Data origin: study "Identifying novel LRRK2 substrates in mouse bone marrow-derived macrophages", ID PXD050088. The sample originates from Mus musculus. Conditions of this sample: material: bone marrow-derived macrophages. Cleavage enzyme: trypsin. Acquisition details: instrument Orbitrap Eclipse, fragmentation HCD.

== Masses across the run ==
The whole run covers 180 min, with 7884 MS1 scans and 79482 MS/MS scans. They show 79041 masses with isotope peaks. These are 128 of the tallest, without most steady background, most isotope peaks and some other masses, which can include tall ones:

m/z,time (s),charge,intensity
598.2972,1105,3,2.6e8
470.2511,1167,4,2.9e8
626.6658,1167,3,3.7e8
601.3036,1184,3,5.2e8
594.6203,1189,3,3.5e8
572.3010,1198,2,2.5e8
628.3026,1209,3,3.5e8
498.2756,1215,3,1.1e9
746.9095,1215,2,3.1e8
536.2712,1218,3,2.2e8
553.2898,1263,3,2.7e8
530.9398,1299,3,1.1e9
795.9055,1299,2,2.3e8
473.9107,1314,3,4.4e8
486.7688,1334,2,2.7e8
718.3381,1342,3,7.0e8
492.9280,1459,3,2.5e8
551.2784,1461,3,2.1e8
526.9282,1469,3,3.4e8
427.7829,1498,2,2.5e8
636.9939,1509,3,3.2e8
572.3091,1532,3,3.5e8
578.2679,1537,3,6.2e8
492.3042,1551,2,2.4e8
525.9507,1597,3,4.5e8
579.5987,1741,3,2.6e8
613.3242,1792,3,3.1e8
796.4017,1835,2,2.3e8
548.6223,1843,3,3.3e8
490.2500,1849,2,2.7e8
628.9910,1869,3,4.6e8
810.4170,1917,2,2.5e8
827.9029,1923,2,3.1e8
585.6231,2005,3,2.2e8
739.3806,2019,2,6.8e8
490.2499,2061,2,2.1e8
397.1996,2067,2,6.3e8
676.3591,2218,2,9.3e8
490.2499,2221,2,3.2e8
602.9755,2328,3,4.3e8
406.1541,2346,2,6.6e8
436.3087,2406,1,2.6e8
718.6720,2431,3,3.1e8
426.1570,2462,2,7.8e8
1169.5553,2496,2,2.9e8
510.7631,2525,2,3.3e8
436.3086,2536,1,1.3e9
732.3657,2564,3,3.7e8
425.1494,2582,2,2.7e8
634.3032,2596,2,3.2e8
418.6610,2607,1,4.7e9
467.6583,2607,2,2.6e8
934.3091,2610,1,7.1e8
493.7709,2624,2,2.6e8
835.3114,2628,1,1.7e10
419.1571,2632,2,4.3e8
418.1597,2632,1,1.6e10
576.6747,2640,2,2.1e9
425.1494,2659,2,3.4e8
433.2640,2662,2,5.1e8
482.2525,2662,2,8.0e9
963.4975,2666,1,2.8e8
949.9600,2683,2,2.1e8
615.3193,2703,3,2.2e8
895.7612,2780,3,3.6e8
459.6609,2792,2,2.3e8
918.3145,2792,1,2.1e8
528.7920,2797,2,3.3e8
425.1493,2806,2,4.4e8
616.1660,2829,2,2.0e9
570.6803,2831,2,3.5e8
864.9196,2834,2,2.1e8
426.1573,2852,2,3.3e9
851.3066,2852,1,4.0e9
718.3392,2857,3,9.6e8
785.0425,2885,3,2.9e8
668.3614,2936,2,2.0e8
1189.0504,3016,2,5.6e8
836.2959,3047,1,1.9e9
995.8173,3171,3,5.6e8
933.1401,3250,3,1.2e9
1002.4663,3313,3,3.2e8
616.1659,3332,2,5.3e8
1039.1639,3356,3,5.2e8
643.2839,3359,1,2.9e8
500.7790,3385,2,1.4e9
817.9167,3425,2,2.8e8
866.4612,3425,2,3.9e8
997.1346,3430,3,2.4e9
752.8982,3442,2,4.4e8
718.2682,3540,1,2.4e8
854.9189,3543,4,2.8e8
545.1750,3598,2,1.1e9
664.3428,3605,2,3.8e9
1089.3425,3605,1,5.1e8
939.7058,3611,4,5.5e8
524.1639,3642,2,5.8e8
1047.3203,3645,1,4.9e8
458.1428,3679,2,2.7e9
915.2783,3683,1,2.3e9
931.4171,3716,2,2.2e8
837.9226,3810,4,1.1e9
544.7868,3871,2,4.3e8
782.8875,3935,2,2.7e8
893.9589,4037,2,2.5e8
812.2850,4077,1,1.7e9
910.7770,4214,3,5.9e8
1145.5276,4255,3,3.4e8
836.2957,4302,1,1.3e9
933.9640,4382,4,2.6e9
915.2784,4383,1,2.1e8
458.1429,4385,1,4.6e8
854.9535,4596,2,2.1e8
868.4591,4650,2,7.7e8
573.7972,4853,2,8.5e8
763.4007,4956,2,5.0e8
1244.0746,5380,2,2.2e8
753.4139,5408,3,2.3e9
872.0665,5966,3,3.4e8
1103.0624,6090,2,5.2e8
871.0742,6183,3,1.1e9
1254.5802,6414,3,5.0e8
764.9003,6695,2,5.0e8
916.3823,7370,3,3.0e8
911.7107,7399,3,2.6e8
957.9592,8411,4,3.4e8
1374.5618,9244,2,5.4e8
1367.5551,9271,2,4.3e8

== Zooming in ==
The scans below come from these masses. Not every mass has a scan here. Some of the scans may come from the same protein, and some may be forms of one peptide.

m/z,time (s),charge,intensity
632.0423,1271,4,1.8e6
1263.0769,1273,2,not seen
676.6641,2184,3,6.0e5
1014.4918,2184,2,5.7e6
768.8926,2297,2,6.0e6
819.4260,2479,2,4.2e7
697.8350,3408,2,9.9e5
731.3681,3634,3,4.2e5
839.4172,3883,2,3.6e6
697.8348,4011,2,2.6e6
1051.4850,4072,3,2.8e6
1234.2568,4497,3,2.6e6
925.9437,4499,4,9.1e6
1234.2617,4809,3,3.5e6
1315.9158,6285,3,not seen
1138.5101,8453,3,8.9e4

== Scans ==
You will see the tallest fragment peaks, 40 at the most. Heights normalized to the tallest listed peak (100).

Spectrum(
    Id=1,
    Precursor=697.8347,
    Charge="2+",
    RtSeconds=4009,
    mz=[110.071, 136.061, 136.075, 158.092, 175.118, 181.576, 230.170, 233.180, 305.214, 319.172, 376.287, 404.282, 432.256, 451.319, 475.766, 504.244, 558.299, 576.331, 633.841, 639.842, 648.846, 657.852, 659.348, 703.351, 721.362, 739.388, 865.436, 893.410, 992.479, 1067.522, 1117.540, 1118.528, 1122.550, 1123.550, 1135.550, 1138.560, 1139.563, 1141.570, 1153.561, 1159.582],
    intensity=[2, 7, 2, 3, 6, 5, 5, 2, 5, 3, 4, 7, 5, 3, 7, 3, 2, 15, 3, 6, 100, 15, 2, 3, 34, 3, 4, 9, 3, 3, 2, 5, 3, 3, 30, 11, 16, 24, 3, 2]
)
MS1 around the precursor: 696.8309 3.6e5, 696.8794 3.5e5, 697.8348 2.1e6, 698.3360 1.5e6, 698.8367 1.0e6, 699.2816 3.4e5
Proposed peptides:
* (+304.21)-VGDYGS(+79.97)LSGR, 99%
Source protein: Cathepsin Z (Ctsz, Q9WUU7)
Peak labels: imm. Y = 136.08, y1-NH3 = 158.09, y1 = 175.12, intact tag = 305.21, y3 = 319.17, a1 = 376.29, b1 = 404.28, y4 = 432.26, y6-H3PO4 = 558.30, b3 = 576.33, parent-H3PO4^2 = 648.85, y7-H3PO4 = 721.36, b4 = 739.39, b6-H3PO4 = 865.44, y9-H3PO4 = 893.41

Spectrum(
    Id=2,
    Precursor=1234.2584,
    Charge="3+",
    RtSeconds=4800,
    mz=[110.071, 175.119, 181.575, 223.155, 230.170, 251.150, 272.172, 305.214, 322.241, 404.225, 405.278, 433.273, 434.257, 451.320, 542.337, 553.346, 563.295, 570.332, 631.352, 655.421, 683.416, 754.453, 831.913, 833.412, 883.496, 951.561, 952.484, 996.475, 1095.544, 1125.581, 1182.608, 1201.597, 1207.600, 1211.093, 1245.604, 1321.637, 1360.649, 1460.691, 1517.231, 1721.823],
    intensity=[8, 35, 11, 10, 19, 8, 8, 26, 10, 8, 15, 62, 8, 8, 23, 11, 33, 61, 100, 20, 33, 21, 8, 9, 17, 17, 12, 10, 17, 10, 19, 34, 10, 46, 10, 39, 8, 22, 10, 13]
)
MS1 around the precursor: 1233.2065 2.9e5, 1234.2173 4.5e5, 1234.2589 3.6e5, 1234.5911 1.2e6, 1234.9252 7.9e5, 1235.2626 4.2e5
Proposed peptides:
* (+304.21)-QHIAETES(+79.97)PYQELQGQRPEVYSDLNTQR, 99%
Source protein: TYRO protein tyrosine kinase-binding protein (Tyrobp, O54885)
Peak labels: imm. H = 110.07, y1 = 175.12, int. HI-CO = 223.16, int. HI = 251.15, intact tag = 305.21, y3 = 404.23, a1 = 405.28, b1 = 433.27, a2 = 542.34, b2 = 570.33, y5 = 631.35, a3 = 655.42, b3 = 683.42, b4 = 754.45, y14^2 = 831.91, y7 = 833.41, b5 = 883.50, y16^2 = 952.48, y8 = 996.48, y9 = 1095.54, b8-H3PO4 = 1182.61, parent-H3PO4^3 = 1201.60, y20^2 = 1211.09, y21-H3PO4^2 = 1245.60, y11 = 1321.64, y23-H3PO4^2 = 1360.65, y26-H3PO4^2 = 1517.23

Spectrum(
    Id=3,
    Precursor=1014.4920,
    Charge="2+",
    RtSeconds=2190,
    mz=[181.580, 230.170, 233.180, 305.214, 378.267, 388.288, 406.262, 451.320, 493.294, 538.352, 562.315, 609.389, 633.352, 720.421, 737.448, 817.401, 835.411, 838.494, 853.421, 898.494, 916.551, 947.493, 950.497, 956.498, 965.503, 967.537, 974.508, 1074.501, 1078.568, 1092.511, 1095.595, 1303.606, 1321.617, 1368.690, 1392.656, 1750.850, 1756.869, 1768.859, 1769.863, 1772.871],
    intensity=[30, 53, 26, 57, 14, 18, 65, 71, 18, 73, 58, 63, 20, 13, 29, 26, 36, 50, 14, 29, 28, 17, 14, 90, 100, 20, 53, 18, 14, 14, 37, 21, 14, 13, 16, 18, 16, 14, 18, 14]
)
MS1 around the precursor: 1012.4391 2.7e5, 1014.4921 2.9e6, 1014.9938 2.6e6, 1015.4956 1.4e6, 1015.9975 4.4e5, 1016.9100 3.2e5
Proposed peptides:
* (+304.21)-TSS(+79.97)ASDQETQASK(+304.21), 95%
Source protein: Serine/threonine-protein kinase MRCK beta (Cdc42bpb, Q7TT50)
Peak labels: intact tag = 305.21, a1 = 378.27, b1 = 406.26, y1 = 451.32, b2 = 493.29, y2 = 538.35, b3-H3PO4 = 562.32, y3 = 609.39, b4-H3PO4 = 633.35, y4-NH3 = 720.42, y4 = 737.45, b6-H3PO4 = 835.41, y5 = 838.49, parent-H3PO4^2 = 965.50, y6 = 967.54, y7-NH3 = 1078.57, b8-H3PO4 = 1092.51, y7 = 1095.60, b10-H3PO4 = 1321.62, y10 = 1368.69, b11-H3PO4 = 1392.66

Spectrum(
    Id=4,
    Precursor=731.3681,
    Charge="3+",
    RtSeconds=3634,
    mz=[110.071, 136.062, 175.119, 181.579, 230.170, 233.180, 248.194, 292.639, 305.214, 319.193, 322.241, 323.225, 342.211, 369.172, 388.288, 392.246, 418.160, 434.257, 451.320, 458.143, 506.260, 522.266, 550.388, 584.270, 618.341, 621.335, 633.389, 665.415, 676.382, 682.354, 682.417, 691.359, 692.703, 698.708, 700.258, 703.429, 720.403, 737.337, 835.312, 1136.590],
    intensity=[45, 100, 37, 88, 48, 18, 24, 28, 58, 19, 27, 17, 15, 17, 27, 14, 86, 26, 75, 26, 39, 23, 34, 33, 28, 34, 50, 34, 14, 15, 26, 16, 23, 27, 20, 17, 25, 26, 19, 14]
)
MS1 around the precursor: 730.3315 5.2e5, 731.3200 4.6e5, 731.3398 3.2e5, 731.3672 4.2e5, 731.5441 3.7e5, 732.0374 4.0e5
Proposed peptides:
* (+304.21)-GC(+57.02)VVTSVESS(+79.97)HDVK(+304.21), 55%
* (+304.21)-GC(+57.02)VVTSVES(+79.97)SHDVK(+304.21), 30%
* (+304.21)-GC(+57.02)VVTS(+79.97)VESSHDVK(+304.21), 5%
* (+304.21)-GC(+57.02)VVT(+79.97)SVESSHDVK(+304.21), 5%
Same sequence; the site is what is uncertain.
Source protein: Pleckstrin (Plek, Q9JHK5)
Peak labels (top candidate): imm. H = 110.07, intact tag = 305.21, y1 = 451.32, b2 = 522.27, y2 = 550.39, y7-H2O^2 = 584.27, b3 = 621.34, y3 = 665.42, parent-H3PO4^3 = 698.71, b4 = 720.40, b8 = 1136.59

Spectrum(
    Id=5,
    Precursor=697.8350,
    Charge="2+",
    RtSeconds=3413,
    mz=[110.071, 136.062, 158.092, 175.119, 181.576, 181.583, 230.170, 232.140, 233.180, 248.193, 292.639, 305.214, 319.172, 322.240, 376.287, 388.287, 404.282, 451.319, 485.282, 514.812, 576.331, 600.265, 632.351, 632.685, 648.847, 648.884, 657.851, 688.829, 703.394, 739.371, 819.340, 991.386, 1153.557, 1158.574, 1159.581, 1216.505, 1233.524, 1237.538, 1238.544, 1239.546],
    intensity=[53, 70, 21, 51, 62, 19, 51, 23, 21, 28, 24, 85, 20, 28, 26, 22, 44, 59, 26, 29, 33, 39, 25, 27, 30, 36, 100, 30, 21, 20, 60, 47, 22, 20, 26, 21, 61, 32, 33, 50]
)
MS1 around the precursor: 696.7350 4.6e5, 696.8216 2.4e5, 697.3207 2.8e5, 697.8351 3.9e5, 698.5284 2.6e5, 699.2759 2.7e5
Same precursor as scan 1, but 10 min earlier. A modification may sit on another residue here, which would move the fragments between the two sites. Shared peaks include scan 1's b1, b3, y1 and y3.
Proposed peptides:
* (+304.21)-VGDY(+79.97)GSLSGR, 95%
Source protein: Cathepsin Z (Ctsz, Q9WUU7)
Peak labels: y1-NH3 = 158.09, y1 = 175.12, y2 = 232.14, intact tag = 305.21, y3 = 319.17, a1 = 376.29, b1 = 404.28, b3 = 576.33, parent-H3PO4^2 = 648.85, parent-H2O^2 = 688.83, y7 = 819.34, y9 = 991.39

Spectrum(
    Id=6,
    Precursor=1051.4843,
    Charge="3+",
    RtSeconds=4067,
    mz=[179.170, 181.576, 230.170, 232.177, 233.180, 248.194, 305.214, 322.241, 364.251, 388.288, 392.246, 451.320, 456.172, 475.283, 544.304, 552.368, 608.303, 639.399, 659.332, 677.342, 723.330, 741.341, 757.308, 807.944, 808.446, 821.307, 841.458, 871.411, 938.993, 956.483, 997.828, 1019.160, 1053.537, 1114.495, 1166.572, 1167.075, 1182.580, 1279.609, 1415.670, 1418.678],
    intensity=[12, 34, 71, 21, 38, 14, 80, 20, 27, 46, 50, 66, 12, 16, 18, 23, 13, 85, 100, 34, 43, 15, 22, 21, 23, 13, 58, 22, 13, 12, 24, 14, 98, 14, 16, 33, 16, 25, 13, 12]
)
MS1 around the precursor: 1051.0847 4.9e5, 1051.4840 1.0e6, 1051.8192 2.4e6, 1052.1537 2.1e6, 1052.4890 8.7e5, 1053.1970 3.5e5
Proposed peptides:
* (+304.21)-SM(+15.99)S(+79.97)DPDQDFDK(+304.21)EPDSDSTK(+304.21), 95%
Source protein: Serine/threonine-protein kinase MRCK beta (Cdc42bpb, Q7TT50)
Peak labels: intact tag = 305.21, a1 = 364.25, b1 = 392.25, y1 = 451.32, int. DPDQ = 456.17, b2-CH4SO = 475.28, y2 = 552.37, b3-H3PO4 = 608.30, y3 = 639.40, b4-H3PO4 = 723.33, b4-CH4SO = 757.31, y9^2 = 807.94, y9^2 isotope = 808.45, b4 = 821.31, y5 = 841.46, y11^2 = 938.99, y6 = 956.48, y7 = 1053.54, y15^2 = 1166.57, y15^2 isotope = 1167.08, y8 = 1182.58

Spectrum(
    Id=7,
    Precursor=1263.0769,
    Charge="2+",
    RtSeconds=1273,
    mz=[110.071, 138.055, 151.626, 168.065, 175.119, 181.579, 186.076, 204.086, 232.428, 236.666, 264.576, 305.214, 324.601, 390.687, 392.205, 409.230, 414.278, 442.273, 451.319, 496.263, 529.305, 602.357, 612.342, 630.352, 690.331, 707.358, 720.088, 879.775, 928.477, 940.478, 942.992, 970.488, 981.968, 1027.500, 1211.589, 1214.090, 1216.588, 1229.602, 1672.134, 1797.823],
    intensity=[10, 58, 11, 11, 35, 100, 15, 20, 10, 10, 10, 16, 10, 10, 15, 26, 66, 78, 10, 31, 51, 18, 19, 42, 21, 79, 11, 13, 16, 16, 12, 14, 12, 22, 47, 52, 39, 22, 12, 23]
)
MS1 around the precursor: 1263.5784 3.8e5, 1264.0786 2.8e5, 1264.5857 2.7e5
Proposed peptides:
* (+304.21)-HSTPSNSSNPSGPPS(+79.97)PNSPHR, 99%
Source protein: Serine/threonine-protein kinase MRCK beta (Cdc42bpb, Q7TT50)
Peak labels: imm. H = 110.07, y1 = 175.12, intact tag = 305.21, y3-NH3 = 392.21, y3 = 409.23, a1 = 414.28, b1 = 442.27, y4 = 496.26, b2 = 529.31, a3 = 602.36, b3-H2O = 612.34, b3 = 630.35, y6-NH3 = 690.33, y6 = 707.36, b6 = 928.48, y9-H3PO4 = 970.49, y10-H3PO4 = 1027.50, y12-H3PO4 = 1211.59, parent-H3PO4^2 = 1214.09, b9 = 1216.59, y18-H3PO4 = 1797.82

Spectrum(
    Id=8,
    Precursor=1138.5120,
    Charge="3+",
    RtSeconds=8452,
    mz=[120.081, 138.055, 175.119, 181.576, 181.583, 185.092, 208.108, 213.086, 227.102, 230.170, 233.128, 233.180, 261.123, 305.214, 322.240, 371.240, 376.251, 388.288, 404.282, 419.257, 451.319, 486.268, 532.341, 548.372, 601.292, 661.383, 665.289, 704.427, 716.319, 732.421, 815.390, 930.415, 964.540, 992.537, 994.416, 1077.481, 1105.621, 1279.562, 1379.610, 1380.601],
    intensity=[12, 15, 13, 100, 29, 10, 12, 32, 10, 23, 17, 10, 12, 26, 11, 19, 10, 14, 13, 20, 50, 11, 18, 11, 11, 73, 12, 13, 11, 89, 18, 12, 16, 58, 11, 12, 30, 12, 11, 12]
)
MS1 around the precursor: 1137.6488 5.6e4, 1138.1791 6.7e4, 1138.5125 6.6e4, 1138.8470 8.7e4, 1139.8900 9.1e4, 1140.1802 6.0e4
Proposed peptides:
* (+304.21)-NLEAPYIPDVSS(+79.97)PSDTSNFDVDDDM(+15.99)LR via the M+1 peak, 35%
* (+304.21)-NLEAPYIPDVS(+79.97)SPSDTSNFDVDDDM(+15.99)LR via the M+1 peak, 15%
* (+304.21)-NLEAPYIPDVSSPSDTS(+79.97)NFDVDDDM(+15.99)LR via the M+1 peak, 15%
* (+304.21)-NLEAPYIPDVSSPS(+79.97)DTSNFDVDDDM(+15.99)LR via the M+1 peak, 10%
Same sequence; the site is what is uncertain.
Source protein: Serine/threonine-protein kinase MRCK beta (Cdc42bpb, Q7TT50), if the peptide is right
Peak labels (top candidate): imm. F = 120.08, y1 = 175.12, intact tag = 305.21, y3-CH4SO = 371.24, b1 = 419.26, y4-CH4SO = 486.27, b2 = 532.34, y5-CH4SO = 601.29, b3 = 661.38, y5 = 665.29, a4 = 704.43, y6-CH4SO = 716.32, b4 = 732.42, y7-CH4SO = 815.39, y8-CH4SO = 930.42, a6 = 964.54, b6 = 992.54, y8 = 994.42, y9-CH4SO = 1077.48, b7 = 1105.62, y12-CH4SO = 1379.61, y12-CH4SO isotope = 1380.60

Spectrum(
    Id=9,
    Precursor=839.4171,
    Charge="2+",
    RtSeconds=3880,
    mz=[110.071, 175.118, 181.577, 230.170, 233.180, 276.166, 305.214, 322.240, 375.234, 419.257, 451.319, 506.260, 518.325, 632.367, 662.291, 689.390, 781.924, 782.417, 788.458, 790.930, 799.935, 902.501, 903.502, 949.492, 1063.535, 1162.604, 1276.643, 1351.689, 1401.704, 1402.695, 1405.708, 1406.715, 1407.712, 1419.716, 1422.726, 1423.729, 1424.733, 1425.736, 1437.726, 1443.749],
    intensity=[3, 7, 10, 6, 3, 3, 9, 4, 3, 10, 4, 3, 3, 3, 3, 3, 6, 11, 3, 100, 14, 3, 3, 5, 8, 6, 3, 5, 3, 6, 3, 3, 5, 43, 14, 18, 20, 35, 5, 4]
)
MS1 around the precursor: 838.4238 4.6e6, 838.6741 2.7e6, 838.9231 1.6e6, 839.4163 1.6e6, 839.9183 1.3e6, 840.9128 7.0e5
Proposed peptides:
* (+304.21)-NVNGVNYAS(+79.97)VTR, 55%
* (+304.21)-NVNGVNY(+79.97)ASVTR, 35%
Same sequence; the site is what is uncertain.
Source protein: Cathepsin Z (Ctsz, Q9WUU7)
Peak labels (top candidate): y1 = 175.12, y2 = 276.17, intact tag = 305.21, y3 = 375.23, b1 = 419.26, b2 = 518.33, b3 = 632.37, b4 = 689.39, b5 = 788.46, b6 = 902.50, b6 isotope = 903.50

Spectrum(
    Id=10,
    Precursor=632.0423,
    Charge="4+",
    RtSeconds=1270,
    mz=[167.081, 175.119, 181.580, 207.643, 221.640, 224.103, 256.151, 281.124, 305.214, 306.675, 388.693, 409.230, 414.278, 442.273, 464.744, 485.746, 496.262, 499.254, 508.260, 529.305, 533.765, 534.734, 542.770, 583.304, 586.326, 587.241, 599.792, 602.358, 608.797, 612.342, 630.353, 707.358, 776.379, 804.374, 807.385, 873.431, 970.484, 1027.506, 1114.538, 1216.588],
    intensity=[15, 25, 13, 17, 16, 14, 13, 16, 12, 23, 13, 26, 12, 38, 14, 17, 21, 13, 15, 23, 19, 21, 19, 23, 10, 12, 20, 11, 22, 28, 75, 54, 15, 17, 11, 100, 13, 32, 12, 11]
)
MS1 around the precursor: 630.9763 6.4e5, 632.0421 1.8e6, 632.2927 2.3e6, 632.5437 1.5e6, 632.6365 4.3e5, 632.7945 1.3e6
Same neutral mass as scan 7, in a different charge state and at about the same time. Shared peaks include that scan's b1, b2, b3, b9, y1, y3, y4 and y6.
Proposed peptides:
* (+304.21)-HSTPSNSSNPSGPPS(+79.97)PNSPHR, 99%
Source protein: Serine/threonine-protein kinase MRCK beta (Cdc42bpb, Q7TT50)
Peak labels: y1 = 175.12, b1^2 = 221.64, b2-H2O^2 = 256.15, intact tag = 305.21, b3-H2O^2 = 306.68, y7-H3PO4^2 = 388.69, y3 = 409.23, a1 = 414.28, b1 = 442.27, b6^2 = 464.74, y9-H3PO4^2 = 485.75, y4 = 496.26, b7-H2O^2 = 499.25, b7^2 = 508.26, b2 = 529.31, y9^2 = 534.73, b8-H2O^2 = 542.77, int. PSNSSN = 587.24, b9-H2O^2 = 599.79, a3 = 602.36, b9^2 = 608.80, b3-H2O = 612.34, b3 = 630.35, y6 = 707.36, y7-H3PO4 = 776.38, y8-H3PO4 = 873.43, y9-H3PO4 = 970.48, y10-H3PO4 = 1027.51, y11-H3PO4 = 1114.54, b9 = 1216.59

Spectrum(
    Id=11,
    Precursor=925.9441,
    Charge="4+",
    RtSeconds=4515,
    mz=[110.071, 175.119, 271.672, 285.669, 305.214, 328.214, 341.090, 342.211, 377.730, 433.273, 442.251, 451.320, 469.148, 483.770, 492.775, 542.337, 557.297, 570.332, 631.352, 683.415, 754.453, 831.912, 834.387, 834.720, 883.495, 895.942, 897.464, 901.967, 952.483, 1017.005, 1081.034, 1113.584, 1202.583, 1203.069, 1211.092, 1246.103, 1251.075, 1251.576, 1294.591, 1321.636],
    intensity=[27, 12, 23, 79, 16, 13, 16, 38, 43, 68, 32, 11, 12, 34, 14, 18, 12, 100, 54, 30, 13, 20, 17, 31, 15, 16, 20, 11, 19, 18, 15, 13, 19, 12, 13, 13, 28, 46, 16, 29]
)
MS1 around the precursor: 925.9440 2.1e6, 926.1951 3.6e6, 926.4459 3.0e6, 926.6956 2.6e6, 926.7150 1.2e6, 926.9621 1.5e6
The same neutral mass as scan 2, at another charge, but 5 min earlier. Recurring here: scan 2's b4, b5, y1, y5, y11, y14^2, y16^2 and y20^2.
Proposed peptides:
* (+304.21)-QHIAETES(+79.97)PYQELQGQRPEVYSDLNTQR, 95%
Source protein: TYRO protein tyrosine kinase-binding protein (Tyrobp, O54885)
Peak labels: imm. H = 110.07, y1 = 175.12, b2^2 = 285.67, intact tag = 305.21, b3^2 = 342.21, b4^2 = 377.73, b1 = 433.27, b5^2 = 442.25, b6-H2O^2 = 483.77, b6^2 = 492.78, a2 = 542.34, b7^2 = 557.30, b2 = 570.33, y5 = 631.35, b3 = 683.42, b4 = 754.45, y14^2 = 831.91, b5 = 883.50, y15^2 = 895.94, y16^2 = 952.48, y17^2 = 1017.01, y18^2 = 1081.03, b7 = 1113.58, y20-NH3^2 = 1202.58, y20^2 = 1211.09, y21^2 = 1294.59, y11 = 1321.64

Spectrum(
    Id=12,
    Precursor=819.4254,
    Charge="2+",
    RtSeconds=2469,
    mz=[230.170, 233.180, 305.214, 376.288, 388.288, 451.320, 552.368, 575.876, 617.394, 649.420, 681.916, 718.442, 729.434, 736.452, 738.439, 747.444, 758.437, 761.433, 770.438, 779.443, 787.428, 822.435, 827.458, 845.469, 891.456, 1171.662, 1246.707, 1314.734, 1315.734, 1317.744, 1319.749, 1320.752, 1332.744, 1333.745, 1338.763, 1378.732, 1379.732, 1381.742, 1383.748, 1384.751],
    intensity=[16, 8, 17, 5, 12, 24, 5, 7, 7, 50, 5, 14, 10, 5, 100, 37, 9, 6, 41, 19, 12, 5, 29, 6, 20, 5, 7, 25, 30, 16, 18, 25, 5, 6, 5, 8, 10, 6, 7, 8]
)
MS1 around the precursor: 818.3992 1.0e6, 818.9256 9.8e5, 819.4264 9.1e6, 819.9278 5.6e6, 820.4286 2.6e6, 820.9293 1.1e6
Proposed peptides:
* (+42.01)-AEM(+15.99)K(+304.21)S(+79.97)PTK(+304.21), 99%
Source protein: Myb-binding protein 1A (Mybbp1a, Q7TPV4)
Peak labels: intact tag = 305.21, y1 = 451.32, y2 = 552.37, y5-H3PO4^2 = 575.88, y3 = 649.42, y4-H3PO4 = 718.44, b4-CH4SO = 758.44, parent-H3PO4^2 = 770.44, parent-CH4SO^2 = 787.43, b4 = 822.44, b5-H3PO4 = 891.46, y6-NH3 = 1378.73, y6-NH3 isotope = 1379.73

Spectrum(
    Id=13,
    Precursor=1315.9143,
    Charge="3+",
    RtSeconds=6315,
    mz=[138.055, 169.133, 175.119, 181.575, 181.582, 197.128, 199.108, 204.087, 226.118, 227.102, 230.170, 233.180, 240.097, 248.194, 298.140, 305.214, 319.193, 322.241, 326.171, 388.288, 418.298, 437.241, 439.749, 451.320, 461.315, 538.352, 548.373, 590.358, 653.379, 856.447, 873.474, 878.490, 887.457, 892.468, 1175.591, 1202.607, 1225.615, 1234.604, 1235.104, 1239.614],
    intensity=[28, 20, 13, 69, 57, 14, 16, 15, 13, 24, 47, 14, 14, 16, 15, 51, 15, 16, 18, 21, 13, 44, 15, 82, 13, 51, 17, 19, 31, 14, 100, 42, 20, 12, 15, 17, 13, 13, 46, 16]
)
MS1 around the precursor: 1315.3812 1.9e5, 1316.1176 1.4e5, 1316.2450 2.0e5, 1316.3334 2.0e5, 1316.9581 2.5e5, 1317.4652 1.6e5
Proposed peptides: no reliable match

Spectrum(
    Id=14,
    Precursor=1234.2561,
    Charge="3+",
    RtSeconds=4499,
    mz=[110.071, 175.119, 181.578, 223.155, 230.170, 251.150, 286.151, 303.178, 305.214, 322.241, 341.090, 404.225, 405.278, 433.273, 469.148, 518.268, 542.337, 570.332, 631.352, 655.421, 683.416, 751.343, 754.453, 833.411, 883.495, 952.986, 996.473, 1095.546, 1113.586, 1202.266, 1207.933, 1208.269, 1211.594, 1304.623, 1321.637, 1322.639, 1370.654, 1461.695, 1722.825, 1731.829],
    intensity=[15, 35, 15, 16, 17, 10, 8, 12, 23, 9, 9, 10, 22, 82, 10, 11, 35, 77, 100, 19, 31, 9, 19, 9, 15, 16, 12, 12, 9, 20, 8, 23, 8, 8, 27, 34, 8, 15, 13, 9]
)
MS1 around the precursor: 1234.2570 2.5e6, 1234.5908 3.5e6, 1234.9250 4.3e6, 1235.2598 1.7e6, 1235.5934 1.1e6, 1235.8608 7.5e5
Same neutral mass as scan 11, at another charge and at about the same time. Shared peaks include scan 11's b2, b3, b4, b5, b7, y1, y5 and y11.
Proposed peptides:
* (+304.21)-QHIAETES(+79.97)PYQELQGQRPEVYSDLNTQR, 90%
* (+304.21)-QHIAETESPY(+79.97)QELQGQRPEVYSDLNTQR, 5%
Same sequence; the site is what is uncertain.
Source protein: TYRO protein tyrosine kinase-binding protein (Tyrobp, O54885)
Peak labels (top candidate): imm. H = 110.07, y1 = 175.12, int. HI-CO = 223.16, int. HI = 251.15, y2-NH3 = 286.15, y2 = 303.18, intact tag = 305.21, y3 = 404.23, a1 = 405.28, b1 = 433.27, y4 = 518.27, a2 = 542.34, b2 = 570.33, y5 = 631.35, a3 = 655.42, b3 = 683.42, b4 = 754.45, y7 = 833.41, b5 = 883.50, y8 = 996.47, y9 = 1095.55, b7 = 1113.59, y11-NH3 = 1304.62, y11 = 1321.64, y11 isotope = 1322.64

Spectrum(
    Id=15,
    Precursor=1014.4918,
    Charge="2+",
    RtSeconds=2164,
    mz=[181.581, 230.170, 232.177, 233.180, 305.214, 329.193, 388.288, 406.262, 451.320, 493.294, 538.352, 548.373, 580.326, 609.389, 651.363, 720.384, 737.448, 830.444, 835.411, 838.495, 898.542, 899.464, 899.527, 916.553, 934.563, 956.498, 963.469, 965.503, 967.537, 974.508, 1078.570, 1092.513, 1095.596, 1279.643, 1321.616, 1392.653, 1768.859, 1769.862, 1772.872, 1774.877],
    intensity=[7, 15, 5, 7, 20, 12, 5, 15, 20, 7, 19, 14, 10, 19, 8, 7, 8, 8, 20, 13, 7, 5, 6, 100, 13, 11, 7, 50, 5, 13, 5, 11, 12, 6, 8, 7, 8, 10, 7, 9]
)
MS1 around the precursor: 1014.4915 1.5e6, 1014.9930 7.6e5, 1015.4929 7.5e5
The same precursor as scan 3 and at about the same time. A modification may sit on another residue here, which would move the fragments between the two sites. Shared peaks include scan 3's b2, y1, y2, y3, y4, y5, y6 and y7.
Proposed peptides:
* (+304.21)-TSSAS(+79.97)DQETQASK(+304.21), 99%
Source protein: Serine/threonine-protein kinase MRCK beta (Cdc42bpb, Q7TT50)
Peak labels: intact tag = 305.21, b1 = 406.26, y1 = 451.32, b2 = 493.29, y2 = 538.35, b3 = 580.33, y3 = 609.39, b4 = 651.36, b5-H3PO4 = 720.38, y4 = 737.45, b6-H3PO4 = 835.41, y5 = 838.50, b7-H3PO4 = 963.47, parent-H3PO4^2 = 965.50, y6 = 967.54, y7-NH3 = 1078.57, b8-H3PO4 = 1092.51, y7 = 1095.60, y9-H3PO4 = 1279.64, b10-H3PO4 = 1321.62, b11-H3PO4 = 1392.65

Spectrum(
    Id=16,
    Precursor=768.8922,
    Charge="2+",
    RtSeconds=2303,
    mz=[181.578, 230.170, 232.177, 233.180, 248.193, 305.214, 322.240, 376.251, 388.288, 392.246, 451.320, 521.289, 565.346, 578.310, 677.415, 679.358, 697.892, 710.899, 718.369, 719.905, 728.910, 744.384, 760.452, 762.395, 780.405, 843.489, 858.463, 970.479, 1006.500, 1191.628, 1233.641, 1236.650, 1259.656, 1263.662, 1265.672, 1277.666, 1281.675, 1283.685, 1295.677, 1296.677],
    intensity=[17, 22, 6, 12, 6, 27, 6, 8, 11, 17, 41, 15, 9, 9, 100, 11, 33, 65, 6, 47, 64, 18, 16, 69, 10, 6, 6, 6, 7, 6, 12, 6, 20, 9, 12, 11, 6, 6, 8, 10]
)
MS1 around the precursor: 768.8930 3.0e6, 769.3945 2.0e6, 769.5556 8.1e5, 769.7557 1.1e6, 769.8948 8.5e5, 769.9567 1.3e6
Proposed peptides:
* (+304.21)-SEGTT(+79.97)PEK(+304.21), 99%
Source protein: Myb-binding protein 1A (Mybbp1a, Q7TPV4)
Peak labels: intact tag = 305.21, b1 = 392.25, y1 = 451.32, b2 = 521.29, b3 = 578.31, y3 = 677.42, b4 = 679.36, parent-H3PO4^2 = 719.91, y4-H3PO4 = 760.45, b5-H3PO4 = 762.40

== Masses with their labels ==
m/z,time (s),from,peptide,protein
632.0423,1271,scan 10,(+304.21)-HSTPSNSSNPSGPPS(+79.97)PNSPHR,Cdc42bpb
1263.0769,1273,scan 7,(+304.21)-HSTPSNSSNPSGPPS(+79.97)PNSPHR,Cdc42bpb
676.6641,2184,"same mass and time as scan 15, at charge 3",(+304.21)-TSSAS(+79.97)DQETQASK(+304.21),Cdc42bpb
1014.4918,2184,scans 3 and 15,(+304.21)-TSSAS(+79.97)DQETQASK(+304.21),Cdc42bpb
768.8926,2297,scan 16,(+304.21)-SEGTT(+79.97)PEK(+304.21),Mybbp1a
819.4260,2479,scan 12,(+42.01)-AEM(+15.99)K(+304.21)S(+79.97)PTK(+304.21),Mybbp1a
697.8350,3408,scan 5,(+304.21)-VGDY(+79.97)GSLSGR,Ctsz
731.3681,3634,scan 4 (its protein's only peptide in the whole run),(+304.21)-GC(+57.02)VVTSVESS(+79.97)HDVK(+304.21) (site uncertain),Plek (rests on one peptide)
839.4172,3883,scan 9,(+304.21)-NVNGVNYAS(+79.97)VTR (site uncertain),Ctsz
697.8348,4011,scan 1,(+304.21)-VGDYGS(+79.97)LSGR,Ctsz
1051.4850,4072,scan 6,(+304.21)-SM(+15.99)S(+79.97)DPDQDFDK(+304.21)EPDSDSTK(+304.21),Cdc42bpb
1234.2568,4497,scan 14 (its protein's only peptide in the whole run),(+304.21)-QHIAETES(+79.97)PYQELQGQRPEVYSDLNTQR (site uncertain),Tyrobp (rests on one peptide)
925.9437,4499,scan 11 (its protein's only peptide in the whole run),(+304.21)-QHIAETES(+79.97)PYQELQGQRPEVYSDLNTQR,Tyrobp (rests on one peptide)
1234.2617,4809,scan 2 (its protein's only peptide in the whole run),(+304.21)-QHIAETES(+79.97)PYQELQGQRPEVYSDLNTQR,Tyrobp (rests on one peptide)
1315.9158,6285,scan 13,unknown,-
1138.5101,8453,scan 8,(+304.21)-NLEAPYIPDVSS(+79.97)PSDTSNFDVDDDM(+15.99)LR via the M+1 peak (only a guess),"Cdc42bpb, if the peptide is right"

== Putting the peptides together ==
- Scans 1, 5 and 9: 2 peptides of Cathepsin Z (Ctsz, Q9WUU7). These scans cover residues 72-83 and 192-201 of its 306 residues.
- Scans 3, 6, 7, 10 and 15: 3 peptides of Serine/threonine-protein kinase MRCK beta (Cdc42bpb, Q7TT50). These scans cover residues 968-980 and 1659-1698 of its 1713 residues. Scan 8 may belong here too.
- Scans 12 and 16: 2 peptides of Myb-binding protein 1A (Mybbp1a, Q7TPV4). These scans cover residues 2-9 and 1187-1194 of its 1344 residues.